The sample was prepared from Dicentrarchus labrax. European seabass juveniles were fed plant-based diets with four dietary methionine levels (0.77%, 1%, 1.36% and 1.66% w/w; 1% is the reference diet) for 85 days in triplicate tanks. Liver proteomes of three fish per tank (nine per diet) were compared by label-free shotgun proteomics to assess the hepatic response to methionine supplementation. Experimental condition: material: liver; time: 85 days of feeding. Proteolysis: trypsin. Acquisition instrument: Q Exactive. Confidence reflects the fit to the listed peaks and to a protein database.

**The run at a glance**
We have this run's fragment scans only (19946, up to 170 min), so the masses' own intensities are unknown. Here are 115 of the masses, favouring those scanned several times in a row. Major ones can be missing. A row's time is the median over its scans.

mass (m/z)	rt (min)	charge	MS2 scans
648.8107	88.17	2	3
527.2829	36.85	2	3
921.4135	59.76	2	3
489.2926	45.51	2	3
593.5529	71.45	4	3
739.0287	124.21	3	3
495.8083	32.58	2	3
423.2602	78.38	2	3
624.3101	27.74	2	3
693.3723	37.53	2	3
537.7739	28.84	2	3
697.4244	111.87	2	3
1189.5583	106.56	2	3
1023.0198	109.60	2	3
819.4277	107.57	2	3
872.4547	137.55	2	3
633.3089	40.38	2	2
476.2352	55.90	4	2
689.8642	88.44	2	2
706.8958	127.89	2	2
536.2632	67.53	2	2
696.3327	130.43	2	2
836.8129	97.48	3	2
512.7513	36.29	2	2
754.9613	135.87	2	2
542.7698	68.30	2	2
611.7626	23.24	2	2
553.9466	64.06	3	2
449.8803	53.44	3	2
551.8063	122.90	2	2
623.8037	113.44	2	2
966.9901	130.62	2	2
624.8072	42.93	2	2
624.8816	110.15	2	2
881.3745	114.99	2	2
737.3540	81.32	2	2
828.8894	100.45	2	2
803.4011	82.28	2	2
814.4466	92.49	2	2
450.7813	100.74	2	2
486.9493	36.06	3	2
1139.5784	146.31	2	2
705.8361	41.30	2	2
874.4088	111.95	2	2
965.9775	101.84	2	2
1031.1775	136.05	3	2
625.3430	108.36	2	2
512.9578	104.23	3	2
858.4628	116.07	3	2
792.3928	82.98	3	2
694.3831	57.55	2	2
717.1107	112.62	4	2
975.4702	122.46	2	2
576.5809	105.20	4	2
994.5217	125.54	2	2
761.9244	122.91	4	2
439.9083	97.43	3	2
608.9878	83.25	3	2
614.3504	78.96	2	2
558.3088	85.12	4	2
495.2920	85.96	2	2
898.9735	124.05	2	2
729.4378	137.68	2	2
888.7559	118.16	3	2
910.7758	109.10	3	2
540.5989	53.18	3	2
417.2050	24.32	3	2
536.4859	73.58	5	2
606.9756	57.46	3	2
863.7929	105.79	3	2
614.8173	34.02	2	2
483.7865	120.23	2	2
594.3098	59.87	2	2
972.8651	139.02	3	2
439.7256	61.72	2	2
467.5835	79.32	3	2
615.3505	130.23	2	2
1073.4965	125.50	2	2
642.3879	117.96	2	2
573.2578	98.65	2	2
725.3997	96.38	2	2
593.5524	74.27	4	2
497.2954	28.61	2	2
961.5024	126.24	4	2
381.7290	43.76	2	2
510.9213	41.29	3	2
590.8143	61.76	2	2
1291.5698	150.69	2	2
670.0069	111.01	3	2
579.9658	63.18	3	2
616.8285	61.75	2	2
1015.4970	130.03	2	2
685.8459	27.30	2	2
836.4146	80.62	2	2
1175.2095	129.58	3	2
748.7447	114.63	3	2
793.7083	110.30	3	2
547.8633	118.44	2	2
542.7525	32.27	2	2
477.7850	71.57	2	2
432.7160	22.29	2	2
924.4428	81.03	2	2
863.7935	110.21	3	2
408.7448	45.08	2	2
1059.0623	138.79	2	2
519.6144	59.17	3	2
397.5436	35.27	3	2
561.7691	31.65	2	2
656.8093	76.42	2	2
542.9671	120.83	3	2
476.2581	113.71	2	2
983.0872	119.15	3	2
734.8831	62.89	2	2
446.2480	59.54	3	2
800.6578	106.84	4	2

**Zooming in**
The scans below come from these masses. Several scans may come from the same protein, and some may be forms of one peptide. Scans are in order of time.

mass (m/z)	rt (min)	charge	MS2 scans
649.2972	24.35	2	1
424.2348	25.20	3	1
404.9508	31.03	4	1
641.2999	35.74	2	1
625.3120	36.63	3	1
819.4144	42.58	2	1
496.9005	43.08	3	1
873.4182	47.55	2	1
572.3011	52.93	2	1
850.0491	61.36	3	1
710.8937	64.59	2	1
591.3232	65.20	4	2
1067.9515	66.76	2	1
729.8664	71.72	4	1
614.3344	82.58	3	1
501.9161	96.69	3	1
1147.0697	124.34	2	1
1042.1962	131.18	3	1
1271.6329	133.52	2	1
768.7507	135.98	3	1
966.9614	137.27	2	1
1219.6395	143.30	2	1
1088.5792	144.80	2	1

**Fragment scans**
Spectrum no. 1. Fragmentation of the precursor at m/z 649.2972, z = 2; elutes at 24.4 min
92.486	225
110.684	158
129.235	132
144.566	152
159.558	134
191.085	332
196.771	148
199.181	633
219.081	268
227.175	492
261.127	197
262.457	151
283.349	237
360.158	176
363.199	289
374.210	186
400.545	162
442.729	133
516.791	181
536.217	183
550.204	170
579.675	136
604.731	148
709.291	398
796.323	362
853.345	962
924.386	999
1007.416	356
Identified fragments:
- internal-M[+15.9949]A-CO, 191.085
- a2, 199.181
- internal-M[+15.9949]A, 219.081
- b2, 227.175
- internal-LM[+15.9949], 261.127
- y3, 363.199
- b3, 374.210
- y10²⁺, 536.217
- y6, 709.291
- y7, 796.323
- y8, 853.345
- y9, 924.386
- y10-CH4SO, 1007.416
Possible peptides:
  LLM[+15.9949]AGSGC[+57.0215]ESTR - 99%

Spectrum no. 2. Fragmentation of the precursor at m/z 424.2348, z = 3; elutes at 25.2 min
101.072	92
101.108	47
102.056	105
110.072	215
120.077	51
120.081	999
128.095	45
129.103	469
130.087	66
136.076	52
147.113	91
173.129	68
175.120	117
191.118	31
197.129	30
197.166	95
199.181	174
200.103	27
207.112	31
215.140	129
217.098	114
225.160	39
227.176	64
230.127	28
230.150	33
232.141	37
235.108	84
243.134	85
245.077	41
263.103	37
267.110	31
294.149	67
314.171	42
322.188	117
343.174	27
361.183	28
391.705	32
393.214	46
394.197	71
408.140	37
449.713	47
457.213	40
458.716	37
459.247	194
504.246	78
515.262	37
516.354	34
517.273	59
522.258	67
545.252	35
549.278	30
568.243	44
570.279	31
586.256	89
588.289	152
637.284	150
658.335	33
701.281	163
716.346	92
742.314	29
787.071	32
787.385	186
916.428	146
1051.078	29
Identified fragments:
- imm(Q), 101.072
- a1, 101.108
- imm(E), 102.056
- imm(H), 110.072
- imm(F), 120.081
- y1, 175.120
- internal-LL-CO, 199.181
- internal-AQ, 200.103
- internal-LE-CO, 215.140
- b2-NH3, 225.160
- internal-LL, 227.176
- y3²⁺, 230.127
- internal-LE, 243.134
- internal-EH, 267.110
- internal-LEA, 314.171
- y2, 322.188
- y6²⁺, 394.197
- y7-H2O²⁺, 449.713
- y7²⁺, 458.716
- y3, 459.247
- y8²⁺, 515.262
- y4-H2O, 570.279
- y4, 588.289
- y5, 716.346
- y6, 787.385
- y7, 916.428
Possible peptides:
  KLLEAQEHFR - 99%

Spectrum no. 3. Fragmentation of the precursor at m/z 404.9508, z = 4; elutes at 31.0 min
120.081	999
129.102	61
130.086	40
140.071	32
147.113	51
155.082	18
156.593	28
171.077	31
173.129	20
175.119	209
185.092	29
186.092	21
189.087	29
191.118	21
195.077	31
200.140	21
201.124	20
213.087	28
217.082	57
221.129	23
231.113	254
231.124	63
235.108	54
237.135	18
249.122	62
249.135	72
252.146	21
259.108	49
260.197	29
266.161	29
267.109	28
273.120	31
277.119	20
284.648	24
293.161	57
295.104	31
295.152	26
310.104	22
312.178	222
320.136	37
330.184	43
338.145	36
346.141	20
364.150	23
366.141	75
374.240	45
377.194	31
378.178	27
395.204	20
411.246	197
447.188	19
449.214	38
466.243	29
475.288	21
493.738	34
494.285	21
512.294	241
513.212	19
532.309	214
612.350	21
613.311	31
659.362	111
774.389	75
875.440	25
Identified fragments:
- imm(F), 120.081
- y2²⁺, 156.593
- internal-TV-CO, 173.129
- y1, 175.119
- internal-TD-CO, 189.087
- internal-TV, 201.124
- internal-TD, 217.082
- internal-FT-CO, 221.129
- internal-FT-H2O, 231.113
- internal-VH, 237.135
- internal-FT, 249.122
- b2-NH3, 249.135
- internal-FE-H2O, 259.108
- b2, 266.161
- internal-HE, 267.109
- internal-FE, 277.119
- y2-NH3, 295.152
- y2, 312.178
- internal-HEA-H2O, 320.136
- y5²⁺, 330.184
- internal-HEA, 338.145
- internal-TDF-H2O, 346.141
- internal-TDF, 364.150
- b3-H2O, 377.194
- b3-NH3, 378.178
- b3, 395.204
- y3, 411.246
- b4-NH3, 449.214
- b4, 466.243
- y8-H2O²⁺, 493.738
- y4-H2O, 494.285
- y4, 512.294
- b5, 613.311
- y5, 659.362
- y6, 774.389
- y7, 875.440
Possible peptides:
  KHEAFETDFTVHR - 99%

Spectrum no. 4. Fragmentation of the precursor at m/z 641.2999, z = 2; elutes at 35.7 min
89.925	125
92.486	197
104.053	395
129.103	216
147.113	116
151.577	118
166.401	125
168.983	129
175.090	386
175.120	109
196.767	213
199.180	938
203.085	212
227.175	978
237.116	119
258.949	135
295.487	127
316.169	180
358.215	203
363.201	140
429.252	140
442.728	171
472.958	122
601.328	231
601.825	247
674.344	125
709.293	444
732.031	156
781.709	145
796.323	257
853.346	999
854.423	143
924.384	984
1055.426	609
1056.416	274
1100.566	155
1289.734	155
Compared with scan 1, the neutral mass is about 15.99 Da lighter. Shared peaks include scan 1's b2, y3, y6, y7, y8 and y9. Shifted by that mass: scan 1's b3 to 358.215.
Identified fragments:
- imm(M), 104.053
- internal-MA-CO, 175.090
- y1, 175.120
- a2, 199.180
- internal-MA, 203.085
- b2, 227.175
- internal-LMA, 316.169
- b3, 358.215
- y3, 363.201
- b4, 429.252
- y6, 709.293
- y7, 796.323
- y8, 853.346
- y9, 924.384
- y10, 1055.426
Possible peptides:
  LLMAGSGC[+57.0215]ESTR - 99%

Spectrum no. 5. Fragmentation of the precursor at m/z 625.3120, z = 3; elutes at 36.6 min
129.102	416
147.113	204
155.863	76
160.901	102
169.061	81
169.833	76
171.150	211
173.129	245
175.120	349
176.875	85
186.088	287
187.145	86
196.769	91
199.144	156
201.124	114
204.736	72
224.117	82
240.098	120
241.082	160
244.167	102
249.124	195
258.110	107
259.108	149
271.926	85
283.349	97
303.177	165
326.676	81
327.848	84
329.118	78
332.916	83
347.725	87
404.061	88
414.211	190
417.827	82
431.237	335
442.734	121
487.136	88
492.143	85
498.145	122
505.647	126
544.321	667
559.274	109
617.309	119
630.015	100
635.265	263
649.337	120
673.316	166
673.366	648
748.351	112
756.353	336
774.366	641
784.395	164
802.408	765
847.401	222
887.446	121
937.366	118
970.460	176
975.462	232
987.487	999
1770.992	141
Identified fragments:
- internal-LS-CO, 173.129
- y1, 175.120
- internal-GQ, 186.088
- internal-LS, 201.124
- internal-QE-H2O, 240.098
- internal-QE, 258.110
- y2, 303.177
- y3-NH3, 414.211
- y3, 431.237
- y4, 544.321
- b5, 559.274
- b6, 673.316
- y5, 673.366
- b7-H2O, 756.353
- b7, 774.366
- y6-H2O, 784.395
- y6, 802.408
- b8, 887.446
- y8-NH3, 970.460
- y8, 987.487
Possible peptides:
  KLSDDNTIGQEEIQQR - 99%

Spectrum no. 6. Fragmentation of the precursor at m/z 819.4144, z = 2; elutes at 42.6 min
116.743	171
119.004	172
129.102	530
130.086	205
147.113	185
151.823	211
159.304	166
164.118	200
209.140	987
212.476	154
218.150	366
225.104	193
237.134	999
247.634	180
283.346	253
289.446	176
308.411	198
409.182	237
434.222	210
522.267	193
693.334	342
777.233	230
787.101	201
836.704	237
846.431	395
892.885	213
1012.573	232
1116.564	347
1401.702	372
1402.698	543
Identified fragments:
- y1-H2O, 129.102
- y1-NH3, 130.086
- y1, 147.113
- a2, 209.140
- y2, 218.150
- b2, 237.134
- b4, 409.182
- b5, 522.267
- b7, 693.334
- y9, 846.431
- y12, 1116.564
- y15, 1401.702
- y15 13C, 1402.698
Possible peptides:
  HVGDLGNVTAGGDNIAK - 90%

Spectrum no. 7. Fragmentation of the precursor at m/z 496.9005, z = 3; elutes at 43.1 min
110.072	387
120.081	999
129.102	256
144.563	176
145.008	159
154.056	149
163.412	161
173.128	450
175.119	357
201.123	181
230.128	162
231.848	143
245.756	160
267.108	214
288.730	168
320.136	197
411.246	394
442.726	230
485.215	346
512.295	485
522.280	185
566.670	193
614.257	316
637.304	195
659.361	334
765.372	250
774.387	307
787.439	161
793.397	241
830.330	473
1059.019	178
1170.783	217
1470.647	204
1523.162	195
Relative to scan 3, the neutral mass is about 128.09 Da lighter. Shared peaks include scan 3's y1, y3, y4, y5 and y6. Shifted by that mass: scan 3's b3 to 267.108 (b2 here), b5 to 485.215 (b4 here).
Identified fragments:
- imm(H), 110.072
- imm(F), 120.081
- internal-TV-CO, 173.128
- y1, 175.119
- internal-TV, 201.123
- b2, 267.108
- b3-H2O, 320.136
- y3, 411.246
- b4, 485.215
- y4, 512.295
- b5, 614.257
- y5, 659.361
- y6, 774.387
- b7, 830.330
Possible peptides:
  HEAFETDFTVHR - 99%

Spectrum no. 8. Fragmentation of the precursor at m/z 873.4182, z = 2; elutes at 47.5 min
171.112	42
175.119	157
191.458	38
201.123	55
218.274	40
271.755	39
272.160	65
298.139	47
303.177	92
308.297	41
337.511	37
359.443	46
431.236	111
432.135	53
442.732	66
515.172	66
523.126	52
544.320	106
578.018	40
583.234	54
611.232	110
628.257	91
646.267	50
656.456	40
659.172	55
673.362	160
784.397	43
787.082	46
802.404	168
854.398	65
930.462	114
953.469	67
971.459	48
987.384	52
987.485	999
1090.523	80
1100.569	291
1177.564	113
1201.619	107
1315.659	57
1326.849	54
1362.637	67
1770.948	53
Against scan 5, the neutral mass is about 128.09 Da lighter. The peaks in common include that scan's y1, y2, y3, y4, y5, y6 and y8. Shifted by that mass: that scan's b7 to 646.267 (b6 here).
Identified fragments:
- y1, 175.119
- b2, 201.123
- b3-H2O, 298.139
- y2, 303.177
- y3, 431.236
- internal-SDDN, 432.135
- y4, 544.320
- b6-H2O, 628.257
- b6, 646.267
- y5, 673.362
- y6-H2O, 784.397
- y6, 802.404
- y7, 930.462
- y8, 987.485
- y9, 1100.569
- y10, 1201.619
- y11, 1315.659
Possible peptides:
  LSDDNTIGQEEIQQR - 99%
Looks chimeric with: GITINASHVEYTTANR, charge 2, m/z 873.94; its peaks: b2 171.112, b3 272.160, y7 854.398, y8 953.469, y9 1090.523, y10 1177.564, y12 1362.637

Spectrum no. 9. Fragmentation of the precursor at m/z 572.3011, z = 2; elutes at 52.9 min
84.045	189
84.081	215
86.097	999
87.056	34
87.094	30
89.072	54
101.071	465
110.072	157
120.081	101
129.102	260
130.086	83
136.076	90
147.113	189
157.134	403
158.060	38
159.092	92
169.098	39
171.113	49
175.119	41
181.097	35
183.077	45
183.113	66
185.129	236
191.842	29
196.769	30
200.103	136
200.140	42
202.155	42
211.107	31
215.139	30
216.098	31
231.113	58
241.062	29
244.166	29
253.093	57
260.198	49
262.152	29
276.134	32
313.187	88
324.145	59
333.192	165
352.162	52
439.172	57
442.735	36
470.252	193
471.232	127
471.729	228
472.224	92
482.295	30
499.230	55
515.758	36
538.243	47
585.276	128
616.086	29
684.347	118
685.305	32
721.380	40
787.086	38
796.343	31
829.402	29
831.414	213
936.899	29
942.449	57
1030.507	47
Identified fragments:
- imm(Q-NH3), 84.045
- imm(K-NH3), 84.081
- imm(L/I), 86.097
- imm(Q), 101.071
- imm(H), 110.072
- imm(F), 120.081
- y1-H2O, 129.102
- y1-NH3, 130.086
- y1, 147.113
- a2, 157.134
- imm(W), 159.092
- b2, 185.129
- internal-AQ, 200.103
- internal-DH, 253.093
- internal-QF, 276.134
- b3, 313.187
- internal-HW, 324.145
- y2, 333.192
- internal-VDH, 352.162
- internal-DHW, 439.172
- y3, 470.252
- y7-H2O²⁺, 471.232
- y7-NH3²⁺, 471.729
- internal-FVDH, 499.230
- y8²⁺, 515.758
- internal-VDHW, 538.243
- y4, 585.276
- y5, 684.347
- y6, 831.414
- y7-NH3, 942.449
- y8, 1030.507
Possible peptides:
  LAQFVDHWK - 99%

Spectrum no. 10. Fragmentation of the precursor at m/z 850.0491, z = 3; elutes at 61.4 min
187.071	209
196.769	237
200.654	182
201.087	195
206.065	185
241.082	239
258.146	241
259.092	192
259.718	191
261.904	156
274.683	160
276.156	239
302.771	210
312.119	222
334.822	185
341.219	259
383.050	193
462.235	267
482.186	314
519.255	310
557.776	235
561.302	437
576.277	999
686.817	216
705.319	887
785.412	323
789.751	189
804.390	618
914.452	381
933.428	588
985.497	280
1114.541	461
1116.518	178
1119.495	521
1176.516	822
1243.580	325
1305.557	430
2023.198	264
Identified fragments:
- internal-EG, 187.071
- internal-EA, 201.087
- internal-EE-H2O, 241.082
- b2, 258.146
- internal-EE, 259.092
- y2, 276.156
- y3, 462.235
- y4, 519.255
- b9²⁺, 557.776
- y5, 576.277
- b11²⁺, 686.817
- y6, 705.319
- b6, 785.412
- y7, 804.390
- b7, 914.452
- y8, 933.428
- b8, 985.497
- b9, 1114.541
- y10, 1119.495
- y11, 1176.516
- b10, 1243.580
- y12, 1305.557
Possible peptides:
  KERLEEEAEEEGGEEVEGGWEK - 99%

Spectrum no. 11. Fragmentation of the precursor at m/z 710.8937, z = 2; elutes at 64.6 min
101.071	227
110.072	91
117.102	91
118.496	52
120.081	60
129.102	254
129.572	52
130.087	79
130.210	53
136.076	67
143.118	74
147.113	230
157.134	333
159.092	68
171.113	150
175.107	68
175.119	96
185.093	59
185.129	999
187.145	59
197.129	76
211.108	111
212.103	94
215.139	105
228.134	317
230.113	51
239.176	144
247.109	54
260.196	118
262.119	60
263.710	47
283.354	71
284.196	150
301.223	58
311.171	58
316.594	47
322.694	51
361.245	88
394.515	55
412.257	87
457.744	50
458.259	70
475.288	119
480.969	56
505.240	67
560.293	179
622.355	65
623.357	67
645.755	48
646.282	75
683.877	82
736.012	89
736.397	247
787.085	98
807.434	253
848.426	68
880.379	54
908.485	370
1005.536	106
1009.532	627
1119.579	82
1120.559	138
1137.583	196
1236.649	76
Identified fragments:
- imm(Q), 101.071
- imm(F), 120.081
- y1-H2O, 129.102
- y1-NH3, 130.087
- internal-AV-CO, 143.118
- y1, 147.113
- a2, 157.134
- internal-AV, 171.113
- b2, 185.129
- internal-TI-CO, 187.145
- internal-TI-H2O, 197.129
- internal-QT-H2O, 212.103
- internal-TI, 215.139
- internal-VQ, 228.134
- internal-QT, 230.113
- y2, 260.196
- internal-NF, 262.119
- b3, 284.196
- y3, 361.245
- b4, 412.257
- y4-NH3, 458.259
- y4, 475.288
- y10-H2O²⁺, 560.293
- y5, 622.355
- y6, 736.397
- y7, 807.434
- y8, 908.485
- y9, 1009.532
- y10-H2O, 1119.579
- y10-NH3, 1120.559
- y10, 1137.583
- y11, 1236.649
Possible peptides:
  LAVQTTANFNTIK - 99%

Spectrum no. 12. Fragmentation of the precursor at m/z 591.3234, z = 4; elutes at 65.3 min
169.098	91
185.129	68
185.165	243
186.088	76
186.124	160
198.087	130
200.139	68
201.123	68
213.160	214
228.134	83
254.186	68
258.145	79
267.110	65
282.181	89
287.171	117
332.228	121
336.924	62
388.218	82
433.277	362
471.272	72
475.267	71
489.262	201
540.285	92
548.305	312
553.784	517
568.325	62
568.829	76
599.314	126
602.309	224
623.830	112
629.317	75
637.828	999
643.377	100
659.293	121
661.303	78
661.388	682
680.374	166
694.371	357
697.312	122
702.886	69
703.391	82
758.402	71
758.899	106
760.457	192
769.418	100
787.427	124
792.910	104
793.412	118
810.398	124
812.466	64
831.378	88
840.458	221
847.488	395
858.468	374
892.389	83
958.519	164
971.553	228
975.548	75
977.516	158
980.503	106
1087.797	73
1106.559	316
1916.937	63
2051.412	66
Identified fragments:
- internal-PA, 169.098
- internal-AI, 185.129
- internal-VL-CO, 185.165
- internal-GK, 186.124
- internal-VL, 213.160
- internal-HE, 267.110
- internal-PAI, 282.181
- internal-TGK, 287.171
- y3, 332.228
- y4, 433.277
- b9²⁺, 489.262
- y5, 548.305
- b10²⁺, 553.784
- b5, 599.314
- b11²⁺, 602.309
- b12-NH3²⁺, 629.317
- b12²⁺, 637.828
- y6-H2O, 643.377
- y6, 661.388
- b13²⁺, 694.371
- b14²⁺, 758.402
- b14²⁺ 13C, 758.899
- y7, 760.457
- b7, 769.418
- b15-H2O²⁺, 792.910
- b15-H2O²⁺ 13C, 793.412
- a8, 812.466
- b8, 840.458
- y8, 847.488
- y9-NH3, 958.519
- y9, 975.548
- b9, 977.516
- b10, 1106.559
Possible peptides:
  RLEAELGAHEPAIQSVLDTGKK - 99%

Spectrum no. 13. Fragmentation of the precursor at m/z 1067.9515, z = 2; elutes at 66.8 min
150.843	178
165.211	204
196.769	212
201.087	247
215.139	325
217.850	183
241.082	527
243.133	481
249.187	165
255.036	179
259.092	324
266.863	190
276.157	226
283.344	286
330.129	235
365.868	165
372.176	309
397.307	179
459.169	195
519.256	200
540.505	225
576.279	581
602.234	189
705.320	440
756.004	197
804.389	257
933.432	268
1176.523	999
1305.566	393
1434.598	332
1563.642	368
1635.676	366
Against scan 10, the neutral mass is about 413.24 Da lighter. Recurring here: scan 10's y2, y4, y5, y6, y7, y8, y11 and y12. Moved by the same mass: that scan's b6 to 372.176 (b3 here).
Identified fragments:
- internal-EA, 201.087
- a2, 215.139
- internal-EE-H2O, 241.082
- b2, 243.133
- internal-EE, 259.092
- y2, 276.157
- internal-EEA, 330.129
- b3, 372.176
- internal-EEEA, 459.169
- y4, 519.256
- y5, 576.279
- y6, 705.320
- y7, 804.389
- y8, 933.432
- y11, 1176.523
- y12, 1305.566
- y13, 1434.598
- y14, 1563.642
Possible peptides:
  LEEEAEEEGGEEVEGGWEK - 99%

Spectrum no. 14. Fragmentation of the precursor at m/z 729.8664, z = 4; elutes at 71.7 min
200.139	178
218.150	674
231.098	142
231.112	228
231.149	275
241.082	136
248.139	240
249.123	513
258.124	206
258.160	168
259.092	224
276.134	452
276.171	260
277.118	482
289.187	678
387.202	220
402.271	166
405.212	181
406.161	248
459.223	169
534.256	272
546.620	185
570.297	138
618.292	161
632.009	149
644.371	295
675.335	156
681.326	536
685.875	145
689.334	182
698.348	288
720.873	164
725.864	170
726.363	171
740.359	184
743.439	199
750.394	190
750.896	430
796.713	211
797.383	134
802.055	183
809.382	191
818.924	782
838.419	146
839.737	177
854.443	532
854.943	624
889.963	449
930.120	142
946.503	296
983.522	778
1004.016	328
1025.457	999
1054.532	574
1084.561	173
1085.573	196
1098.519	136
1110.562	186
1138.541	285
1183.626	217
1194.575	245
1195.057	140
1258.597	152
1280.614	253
Identified fragments:
- y2-H2O, 200.139
- y2, 218.150
- internal-EE-CO, 231.098
- internal-EE-H2O, 241.082
- internal-FQ-CO, 248.139
- internal-FE-CO, 249.123
- b2-H2O, 258.160
- internal-EE, 259.092
- internal-FQ, 276.134
- b2, 276.171
- internal-FE, 277.118
- y3, 289.187
- b3-H2O, 387.202
- y4, 402.271
- b3, 405.212
- internal-FEE, 406.161
- b4, 534.256
- y6, 644.371
- b5, 681.326
- y12²⁺, 685.875
- y7, 743.439
- y13²⁺, 750.394
- b6, 809.382
- y14²⁺, 818.924
- y15²⁺, 854.443
- y15²⁺ 13C, 854.943
- y16²⁺, 889.963
- y24³⁺, 930.120
- y17²⁺, 946.503
- y18²⁺, 1004.016
- b8, 1025.457
- y19²⁺, 1054.532
- b9, 1138.541
- b11, 1280.614
Possible peptides:
  KFEEFQTDLAAHEERVNEVNQLAAK - 99%

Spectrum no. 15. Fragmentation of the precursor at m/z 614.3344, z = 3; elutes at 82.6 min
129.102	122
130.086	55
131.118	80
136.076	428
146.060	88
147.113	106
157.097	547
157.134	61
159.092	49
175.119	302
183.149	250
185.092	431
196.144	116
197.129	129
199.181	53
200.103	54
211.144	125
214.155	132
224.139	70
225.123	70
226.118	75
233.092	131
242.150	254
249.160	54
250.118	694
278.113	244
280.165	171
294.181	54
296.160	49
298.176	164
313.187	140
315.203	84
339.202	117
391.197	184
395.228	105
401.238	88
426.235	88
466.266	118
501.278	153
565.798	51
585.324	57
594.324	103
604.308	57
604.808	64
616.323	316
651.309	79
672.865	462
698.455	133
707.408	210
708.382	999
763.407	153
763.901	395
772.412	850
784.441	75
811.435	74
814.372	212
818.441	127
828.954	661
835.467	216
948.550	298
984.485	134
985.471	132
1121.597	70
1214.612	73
Identified fragments:
- a2, 157.097
- y1, 175.119
- internal-PL-CO, 183.149
- b2, 185.092
- internal-QA, 200.103
- internal-PL, 211.144
- internal-LQ-CO, 214.155
- internal-LQ, 242.150
- b3-H2O, 280.165
- b3, 298.176
- internal-LQA, 313.187
- internal-PLQ, 339.202
- y6²⁺, 401.238
- b4, 426.235
- y8²⁺, 501.278
- y9²⁺, 565.798
- y15³⁺, 585.324
- y10²⁺, 616.323
- y11²⁺, 672.865
- y12²⁺, 708.382
- y13-H2O²⁺, 763.407
- y13-NH3²⁺, 763.901
- y13²⁺, 772.412
- y6-NH3, 784.441
- y14²⁺, 828.954
- y10-NH3, 1214.612
Possible peptides:
  SPLQALTEAETQQLRR - 99%

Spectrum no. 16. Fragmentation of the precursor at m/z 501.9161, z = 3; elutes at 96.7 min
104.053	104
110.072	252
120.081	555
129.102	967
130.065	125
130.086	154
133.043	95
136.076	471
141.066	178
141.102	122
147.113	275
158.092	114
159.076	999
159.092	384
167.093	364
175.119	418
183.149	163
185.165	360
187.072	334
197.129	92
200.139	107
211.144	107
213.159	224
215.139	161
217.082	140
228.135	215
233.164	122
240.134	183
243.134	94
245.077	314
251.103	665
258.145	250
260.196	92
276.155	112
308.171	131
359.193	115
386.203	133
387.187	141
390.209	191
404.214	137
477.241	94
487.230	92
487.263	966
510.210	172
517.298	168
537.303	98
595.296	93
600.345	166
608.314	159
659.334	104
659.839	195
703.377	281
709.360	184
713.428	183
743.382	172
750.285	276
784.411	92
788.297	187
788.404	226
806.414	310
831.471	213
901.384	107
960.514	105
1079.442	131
Identified fragments:
- y1-H2O, 129.102
- y1-NH3, 130.086
- y1, 147.113
- a2, 159.076
- imm(W), 159.092
- b2, 187.072
- y2-H2O, 258.145
- y2, 276.155
- y3-H2O, 386.203
- y3-NH3, 387.187
- y3, 404.214
- y4, 517.298
- y8²⁺, 537.303
- y10²⁺, 659.334
- y5, 703.377
- y6, 831.471
- y7, 960.514
Possible peptides:
  DADELEKWIQEK - 99%

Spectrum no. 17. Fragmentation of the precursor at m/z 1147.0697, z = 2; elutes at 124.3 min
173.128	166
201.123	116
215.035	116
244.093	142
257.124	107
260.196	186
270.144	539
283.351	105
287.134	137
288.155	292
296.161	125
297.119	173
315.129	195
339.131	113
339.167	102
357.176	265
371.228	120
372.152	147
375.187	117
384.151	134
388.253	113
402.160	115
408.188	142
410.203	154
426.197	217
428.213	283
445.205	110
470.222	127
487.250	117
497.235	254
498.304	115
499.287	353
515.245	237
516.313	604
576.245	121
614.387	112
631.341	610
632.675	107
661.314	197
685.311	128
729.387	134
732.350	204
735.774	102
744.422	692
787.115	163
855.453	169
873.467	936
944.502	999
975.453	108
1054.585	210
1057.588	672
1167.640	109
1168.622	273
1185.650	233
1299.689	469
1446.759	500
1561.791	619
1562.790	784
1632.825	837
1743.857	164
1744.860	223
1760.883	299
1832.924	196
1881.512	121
Identified fragments:
- internal-SL-CO, 173.128
- internal-SL, 201.123
- internal-DQ, 244.093
- internal-QQ, 257.124
- y2, 260.196
- b3-H2O, 270.144
- internal-SAQ, 287.134
- b3, 288.155
- internal-QAD, 315.129
- b4-H2O, 357.176
- y3-NH3, 371.228
- internal-DQQ, 372.152
- b4, 375.187
- y3, 388.253
- y4-H2O, 498.304
- y4-NH3, 499.287
- b6-H2O, 515.245
- y4, 516.313
- y5, 631.341
- b7, 661.314
- b8, 732.350
- y6, 744.422
- y7-H2O, 855.453
- y7, 873.467
- y8, 944.502
- y9, 1057.588
- y10-H2O, 1167.640
- y10-NH3, 1168.622
- y10, 1185.650
- y11, 1299.689
- y12, 1446.759
- y13, 1561.791
- y13 13C, 1562.790
- y14, 1632.825
- y15-NH3, 1743.857
- y15-NH3 13C, 1744.860
- y15, 1760.883
Possible peptides:
  SSLSSAQADFNQLAELDQQIK - 99%

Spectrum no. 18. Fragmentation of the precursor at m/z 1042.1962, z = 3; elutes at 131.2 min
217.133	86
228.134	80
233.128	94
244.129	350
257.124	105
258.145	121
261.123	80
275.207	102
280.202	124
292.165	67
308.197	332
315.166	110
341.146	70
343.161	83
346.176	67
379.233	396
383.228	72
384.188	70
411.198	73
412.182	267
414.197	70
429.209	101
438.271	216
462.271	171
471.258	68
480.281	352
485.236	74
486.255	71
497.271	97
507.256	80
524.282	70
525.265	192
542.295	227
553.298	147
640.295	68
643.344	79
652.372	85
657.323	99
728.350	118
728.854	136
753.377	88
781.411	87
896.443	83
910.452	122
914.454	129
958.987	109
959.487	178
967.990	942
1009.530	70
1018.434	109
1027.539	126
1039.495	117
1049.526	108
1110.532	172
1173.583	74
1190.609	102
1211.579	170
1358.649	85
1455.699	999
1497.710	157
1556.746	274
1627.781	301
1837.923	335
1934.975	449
Identified fragments:
- internal-NL, 228.134
- internal-YP-CO, 233.128
- b3, 244.129
- internal-AAN, 257.124
- internal-LSG, 258.145
- internal-YP, 261.123
- y2, 275.207
- internal-YK, 292.165
- internal-PPI, 308.197
- b4, 315.166
- internal-NLD, 343.161
- internal-TPF, 346.176
- internal-PPIA, 379.233
- internal-PIAT, 383.228
- b5-H2O, 411.198
- b5-NH3, 412.182
- internal-ANLD, 414.197
- b5, 429.209
- y3, 438.271
- internal-IYPP, 471.258
- internal-PPIAT, 480.281
- b6-H2O, 524.282
- b6-NH3, 525.265
- b6, 542.295
- y4, 553.298
- b7-NH3, 640.295
- y5, 652.372
- b7, 657.323
- y12²⁺, 728.350
- y12²⁺ 13C, 728.854
- b8-NH3, 753.377
- y6, 781.411
- b10-H2O, 896.443
- y7, 910.452
- b10, 914.454
- y17-H2O²⁺, 958.987
- y17-H2O²⁺ 13C, 959.487
- y17²⁺, 967.990
- b11-H2O, 1009.530
- b11, 1027.539
- y8, 1039.495
- y18²⁺, 1049.526
- y9, 1110.532
- b12-NH3, 1173.583
- b12, 1190.609
- y10, 1211.579
- y11, 1358.649
- y12, 1455.699
- y13, 1556.746
- y14, 1627.781
- y16, 1837.923
- y17, 1934.975
Possible peptides:
  TAAANLDLSGIYPPIATPFTAEEEVDYKK - 99%

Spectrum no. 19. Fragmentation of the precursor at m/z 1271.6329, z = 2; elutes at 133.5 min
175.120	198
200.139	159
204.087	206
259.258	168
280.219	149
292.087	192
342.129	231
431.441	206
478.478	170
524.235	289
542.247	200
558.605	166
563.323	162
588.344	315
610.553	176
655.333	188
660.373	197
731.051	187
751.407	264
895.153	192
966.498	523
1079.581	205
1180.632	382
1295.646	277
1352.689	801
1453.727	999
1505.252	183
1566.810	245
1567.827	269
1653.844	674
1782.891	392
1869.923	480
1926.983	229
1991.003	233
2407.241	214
Identified fragments:
- y1, 175.120
- b3-H2O, 342.129
- b5-H2O, 542.247
- y5, 588.344
- b6-H2O, 655.333
- y6, 751.407
- y8, 966.498
- y9, 1079.581
- y10, 1180.632
- y11, 1295.646
- y12, 1352.689
- y13, 1453.727
- y14, 1566.810
- y14 13C, 1567.827
- y15, 1653.844
- y16, 1782.891
- y17, 1869.923
Possible peptides:
  EETLSLSESLTGDTISQYTQLAR - 99%

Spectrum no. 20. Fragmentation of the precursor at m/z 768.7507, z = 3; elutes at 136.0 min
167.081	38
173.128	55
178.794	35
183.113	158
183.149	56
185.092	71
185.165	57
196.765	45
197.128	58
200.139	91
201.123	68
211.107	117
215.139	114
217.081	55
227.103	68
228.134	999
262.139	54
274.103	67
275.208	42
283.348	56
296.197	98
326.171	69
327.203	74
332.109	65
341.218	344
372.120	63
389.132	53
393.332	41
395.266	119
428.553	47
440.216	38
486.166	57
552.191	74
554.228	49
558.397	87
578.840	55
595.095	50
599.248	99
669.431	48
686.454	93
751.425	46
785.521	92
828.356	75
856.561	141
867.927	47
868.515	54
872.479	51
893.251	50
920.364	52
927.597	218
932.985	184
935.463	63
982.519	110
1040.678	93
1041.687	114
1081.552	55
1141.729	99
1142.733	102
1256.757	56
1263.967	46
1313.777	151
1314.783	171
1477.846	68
Identified fragments:
- internal-TL-H2O, 197.128
- a2, 200.139
- b2-NH3, 211.107
- internal-TL, 215.139
- internal-SE, 217.081
- b2, 228.134
- internal-GSE, 274.103
- y2, 275.208
- internal-NLV, 327.203
- internal-SED, 332.109
- b3, 341.218
- internal-GSED, 389.132
- y5, 558.397
- y6-NH3, 669.431
- y6, 686.454
- y7, 785.521
- y8, 856.561
- y9, 927.597
- y18²⁺, 932.985
- y19²⁺, 982.519
- y10, 1040.678
- y10 13C, 1041.687
- y11, 1141.729
- y11 13C, 1142.733
- y12, 1256.757
- y13, 1313.777
- y13 13C, 1314.783
Possible peptides:
  LNLVGSEDYGDTLAAVQGLLKK - 99%

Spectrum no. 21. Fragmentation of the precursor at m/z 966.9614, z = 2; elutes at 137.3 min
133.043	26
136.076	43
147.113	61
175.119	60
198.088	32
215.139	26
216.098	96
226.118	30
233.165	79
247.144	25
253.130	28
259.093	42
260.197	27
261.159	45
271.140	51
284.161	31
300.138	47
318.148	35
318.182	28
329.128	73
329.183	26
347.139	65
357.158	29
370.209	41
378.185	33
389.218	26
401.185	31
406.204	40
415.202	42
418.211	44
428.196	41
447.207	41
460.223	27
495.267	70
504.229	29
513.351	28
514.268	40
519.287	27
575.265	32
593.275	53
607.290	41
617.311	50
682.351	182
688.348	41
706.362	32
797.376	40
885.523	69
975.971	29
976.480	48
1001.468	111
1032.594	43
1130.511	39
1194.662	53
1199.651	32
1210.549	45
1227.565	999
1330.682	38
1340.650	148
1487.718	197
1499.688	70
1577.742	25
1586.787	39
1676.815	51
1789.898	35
Identified fragments:
- imm(Y), 136.076
- y1, 175.119
- b3-H2O, 198.088
- b3, 216.098
- internal-FL-CO, 233.165
- internal-VF, 247.144
- internal-FL, 261.159
- internal-SMV-H2O, 300.138
- internal-SMV, 318.148
- b4-H2O, 329.128
- b4, 347.139
- internal-MVF, 378.185
- y4, 406.204
- b5-H2O, 428.196
- y5, 519.287
- b6-H2O, 575.265
- b6, 593.275
- y6, 682.351
- b7-H2O, 688.348
- b7, 706.362
- y7, 797.376
- y9, 1001.468
- y10, 1130.511
- y11-NH3, 1210.549
- y11, 1227.565
- y12, 1340.650
- y13, 1487.718
- y14, 1586.787
Possible peptides:
  GASMVFLPEGFDYIGSSR - 99%

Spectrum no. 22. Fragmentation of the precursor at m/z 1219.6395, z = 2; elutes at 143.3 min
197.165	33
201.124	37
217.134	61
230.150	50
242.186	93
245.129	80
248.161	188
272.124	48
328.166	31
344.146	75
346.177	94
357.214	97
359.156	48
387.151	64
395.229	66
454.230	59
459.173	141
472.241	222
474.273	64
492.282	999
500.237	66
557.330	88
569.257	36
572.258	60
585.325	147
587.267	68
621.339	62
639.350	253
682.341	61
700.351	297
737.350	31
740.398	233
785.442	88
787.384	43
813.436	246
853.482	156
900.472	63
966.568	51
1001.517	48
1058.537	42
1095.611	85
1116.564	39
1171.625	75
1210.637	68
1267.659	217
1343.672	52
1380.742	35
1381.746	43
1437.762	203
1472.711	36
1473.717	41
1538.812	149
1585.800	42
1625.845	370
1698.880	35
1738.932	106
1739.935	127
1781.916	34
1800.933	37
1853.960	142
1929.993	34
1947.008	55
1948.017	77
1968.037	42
Identified fragments: no ion series assigned
Possible peptides: unidentified

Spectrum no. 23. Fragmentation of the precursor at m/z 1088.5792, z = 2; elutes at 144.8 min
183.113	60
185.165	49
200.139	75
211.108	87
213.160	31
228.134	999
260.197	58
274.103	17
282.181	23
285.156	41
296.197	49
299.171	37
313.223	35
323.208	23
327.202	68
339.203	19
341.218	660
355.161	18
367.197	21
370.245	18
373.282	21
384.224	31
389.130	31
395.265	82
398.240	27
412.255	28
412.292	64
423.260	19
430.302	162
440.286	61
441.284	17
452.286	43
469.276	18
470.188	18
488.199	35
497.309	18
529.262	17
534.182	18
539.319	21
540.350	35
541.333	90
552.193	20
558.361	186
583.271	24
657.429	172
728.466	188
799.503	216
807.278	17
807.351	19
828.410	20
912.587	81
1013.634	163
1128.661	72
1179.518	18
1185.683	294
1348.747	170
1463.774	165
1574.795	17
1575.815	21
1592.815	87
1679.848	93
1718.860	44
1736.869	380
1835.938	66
Compared with scan 20, the neutral mass is about 128.09 Da lighter. The peaks in common include scan 20's b2 and b3. Shifted by that mass: scan 20's y5 to 430.302 (y4 here), y6 to 558.361 (y5 here), y7 to 657.429 (y6 here), y8 to 728.466 (y7 here), y9 to 799.503 (y8 here).
Identified fragments:
- internal-LV-CO, 185.165
- a2, 200.139
- b2-NH3, 211.108
- internal-LV, 213.160
- b2, 228.134
- y2, 260.197
- internal-GSE, 274.103
- internal-VQG, 285.156
- internal-AVQ, 299.171
- a3, 313.223
- b3-H2O, 323.208
- internal-NLV, 327.202
- b3, 341.218
- y3, 373.282
- internal-NLVG, 384.224
- internal-GSED, 389.130
- internal-VQGL, 398.240
- internal-QGLL, 412.255
- y4-H2O, 412.292
- b4-NH3, 423.260
- y4, 430.302
- b4, 440.286
- b5, 497.309
- y5-NH3, 541.333
- y5, 558.361
- y6, 657.429
- y7, 728.466
- y8, 799.503
- b8, 828.410
- y9, 912.587
- y10, 1013.634
- y11, 1128.661
- y12, 1185.683
- y13, 1348.747
- y14, 1463.774
- y15-H2O, 1574.795
- y15, 1592.815
- y16, 1679.848
- y17-H2O, 1718.860
- y17, 1736.869
- y18, 1835.938
Possible peptides:
  LNLVGSEDYGDTLAAVQGLLK - 99%

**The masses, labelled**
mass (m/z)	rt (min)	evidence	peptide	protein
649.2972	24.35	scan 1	LLM[+15.9949]AGSGC[+57.0215]ESTR	hoga1
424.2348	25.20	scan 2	KLLEAQEHFR	sptan1
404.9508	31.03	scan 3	KHEAFETDFTVHR	sptan1
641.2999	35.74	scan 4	LLMAGSGC[+57.0215]ESTR	hoga1
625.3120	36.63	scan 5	KLSDDNTIGQEEIQQR	sptan1
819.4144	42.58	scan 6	HVGDLGNVTAGGDNIAK	sod1
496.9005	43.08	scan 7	HEAFETDFTVHR	sptan1
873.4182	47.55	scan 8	LSDDNTIGQEEIQQR	sptan1
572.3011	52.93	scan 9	LAQFVDHWK	sptan1
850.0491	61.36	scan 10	KERLEEEAEEEGGEEVEGGWEK	EIF3C
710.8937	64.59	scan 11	LAVQTTANFNTIK	sptan1
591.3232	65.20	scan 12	RLEAELGAHEPAIQSVLDTGKK	sptan1
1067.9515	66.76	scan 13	LEEEAEEEGGEEVEGGWEK	EIF3C
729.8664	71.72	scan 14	KFEEFQTDLAAHEERVNEVNQLAAK	sptan1
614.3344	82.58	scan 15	SPLQALTEAETQQLRR	hoga1
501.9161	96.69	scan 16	DADELEKWIQEK	sptan1
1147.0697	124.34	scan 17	SSLSSAQADFNQLAELDQQIK	sptan1
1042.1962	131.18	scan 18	TAAANLDLSGIYPPIATPFTAEEEVDYKK	hoga1
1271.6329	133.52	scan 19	EETLSLSESLTGDTISQYTQLAR	Deaminated glutathione amidase (A0A8P4GPC0)
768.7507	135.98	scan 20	LNLVGSEDYGDTLAAVQGLLKK	sptan1
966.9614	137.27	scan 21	GASMVFLPEGFDYIGSSR	Deaminated glutathione amidase (A0A8P4GPC0)
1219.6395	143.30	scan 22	unknown	-
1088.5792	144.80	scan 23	LNLVGSEDYGDTLAAVQGLLK	sptan1

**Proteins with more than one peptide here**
- Scans 1, 4, 15 and 18: 3 peptides of 4-hydroxy-2-oxoglutarate aldolase, mitochondrial (hoga1, A0A8C4DU53). These scans cover residues 29-57, 106-117 and 305-320 of its 328 residues.
- Scans 2, 3, 5, 7, 8, 9, 11, 12, 14, 16, 17, 20 and 23: 13 peptides of Spectrin alpha chain, non-erythrocytic 1 (sptan1, A0A8C4ER16). These scans cover residues 52-63, 190-214, 1199-1211, 1815-1860, 1897-1930, 2085-2094 and 2145-2165 of its 2479 residues.
- Scans 10 and 13: 2 peptides of Eukaryotic translation initiation factor 3 subunit C (EIF3C, E6ZH39). These scans cover residues 283-304 of its 938 residues.
- Scans 19 and 21: 2 peptides of Deaminated glutathione amidase (A0A8P4GPC0). These scans cover residues 50-90 of its 300 residues.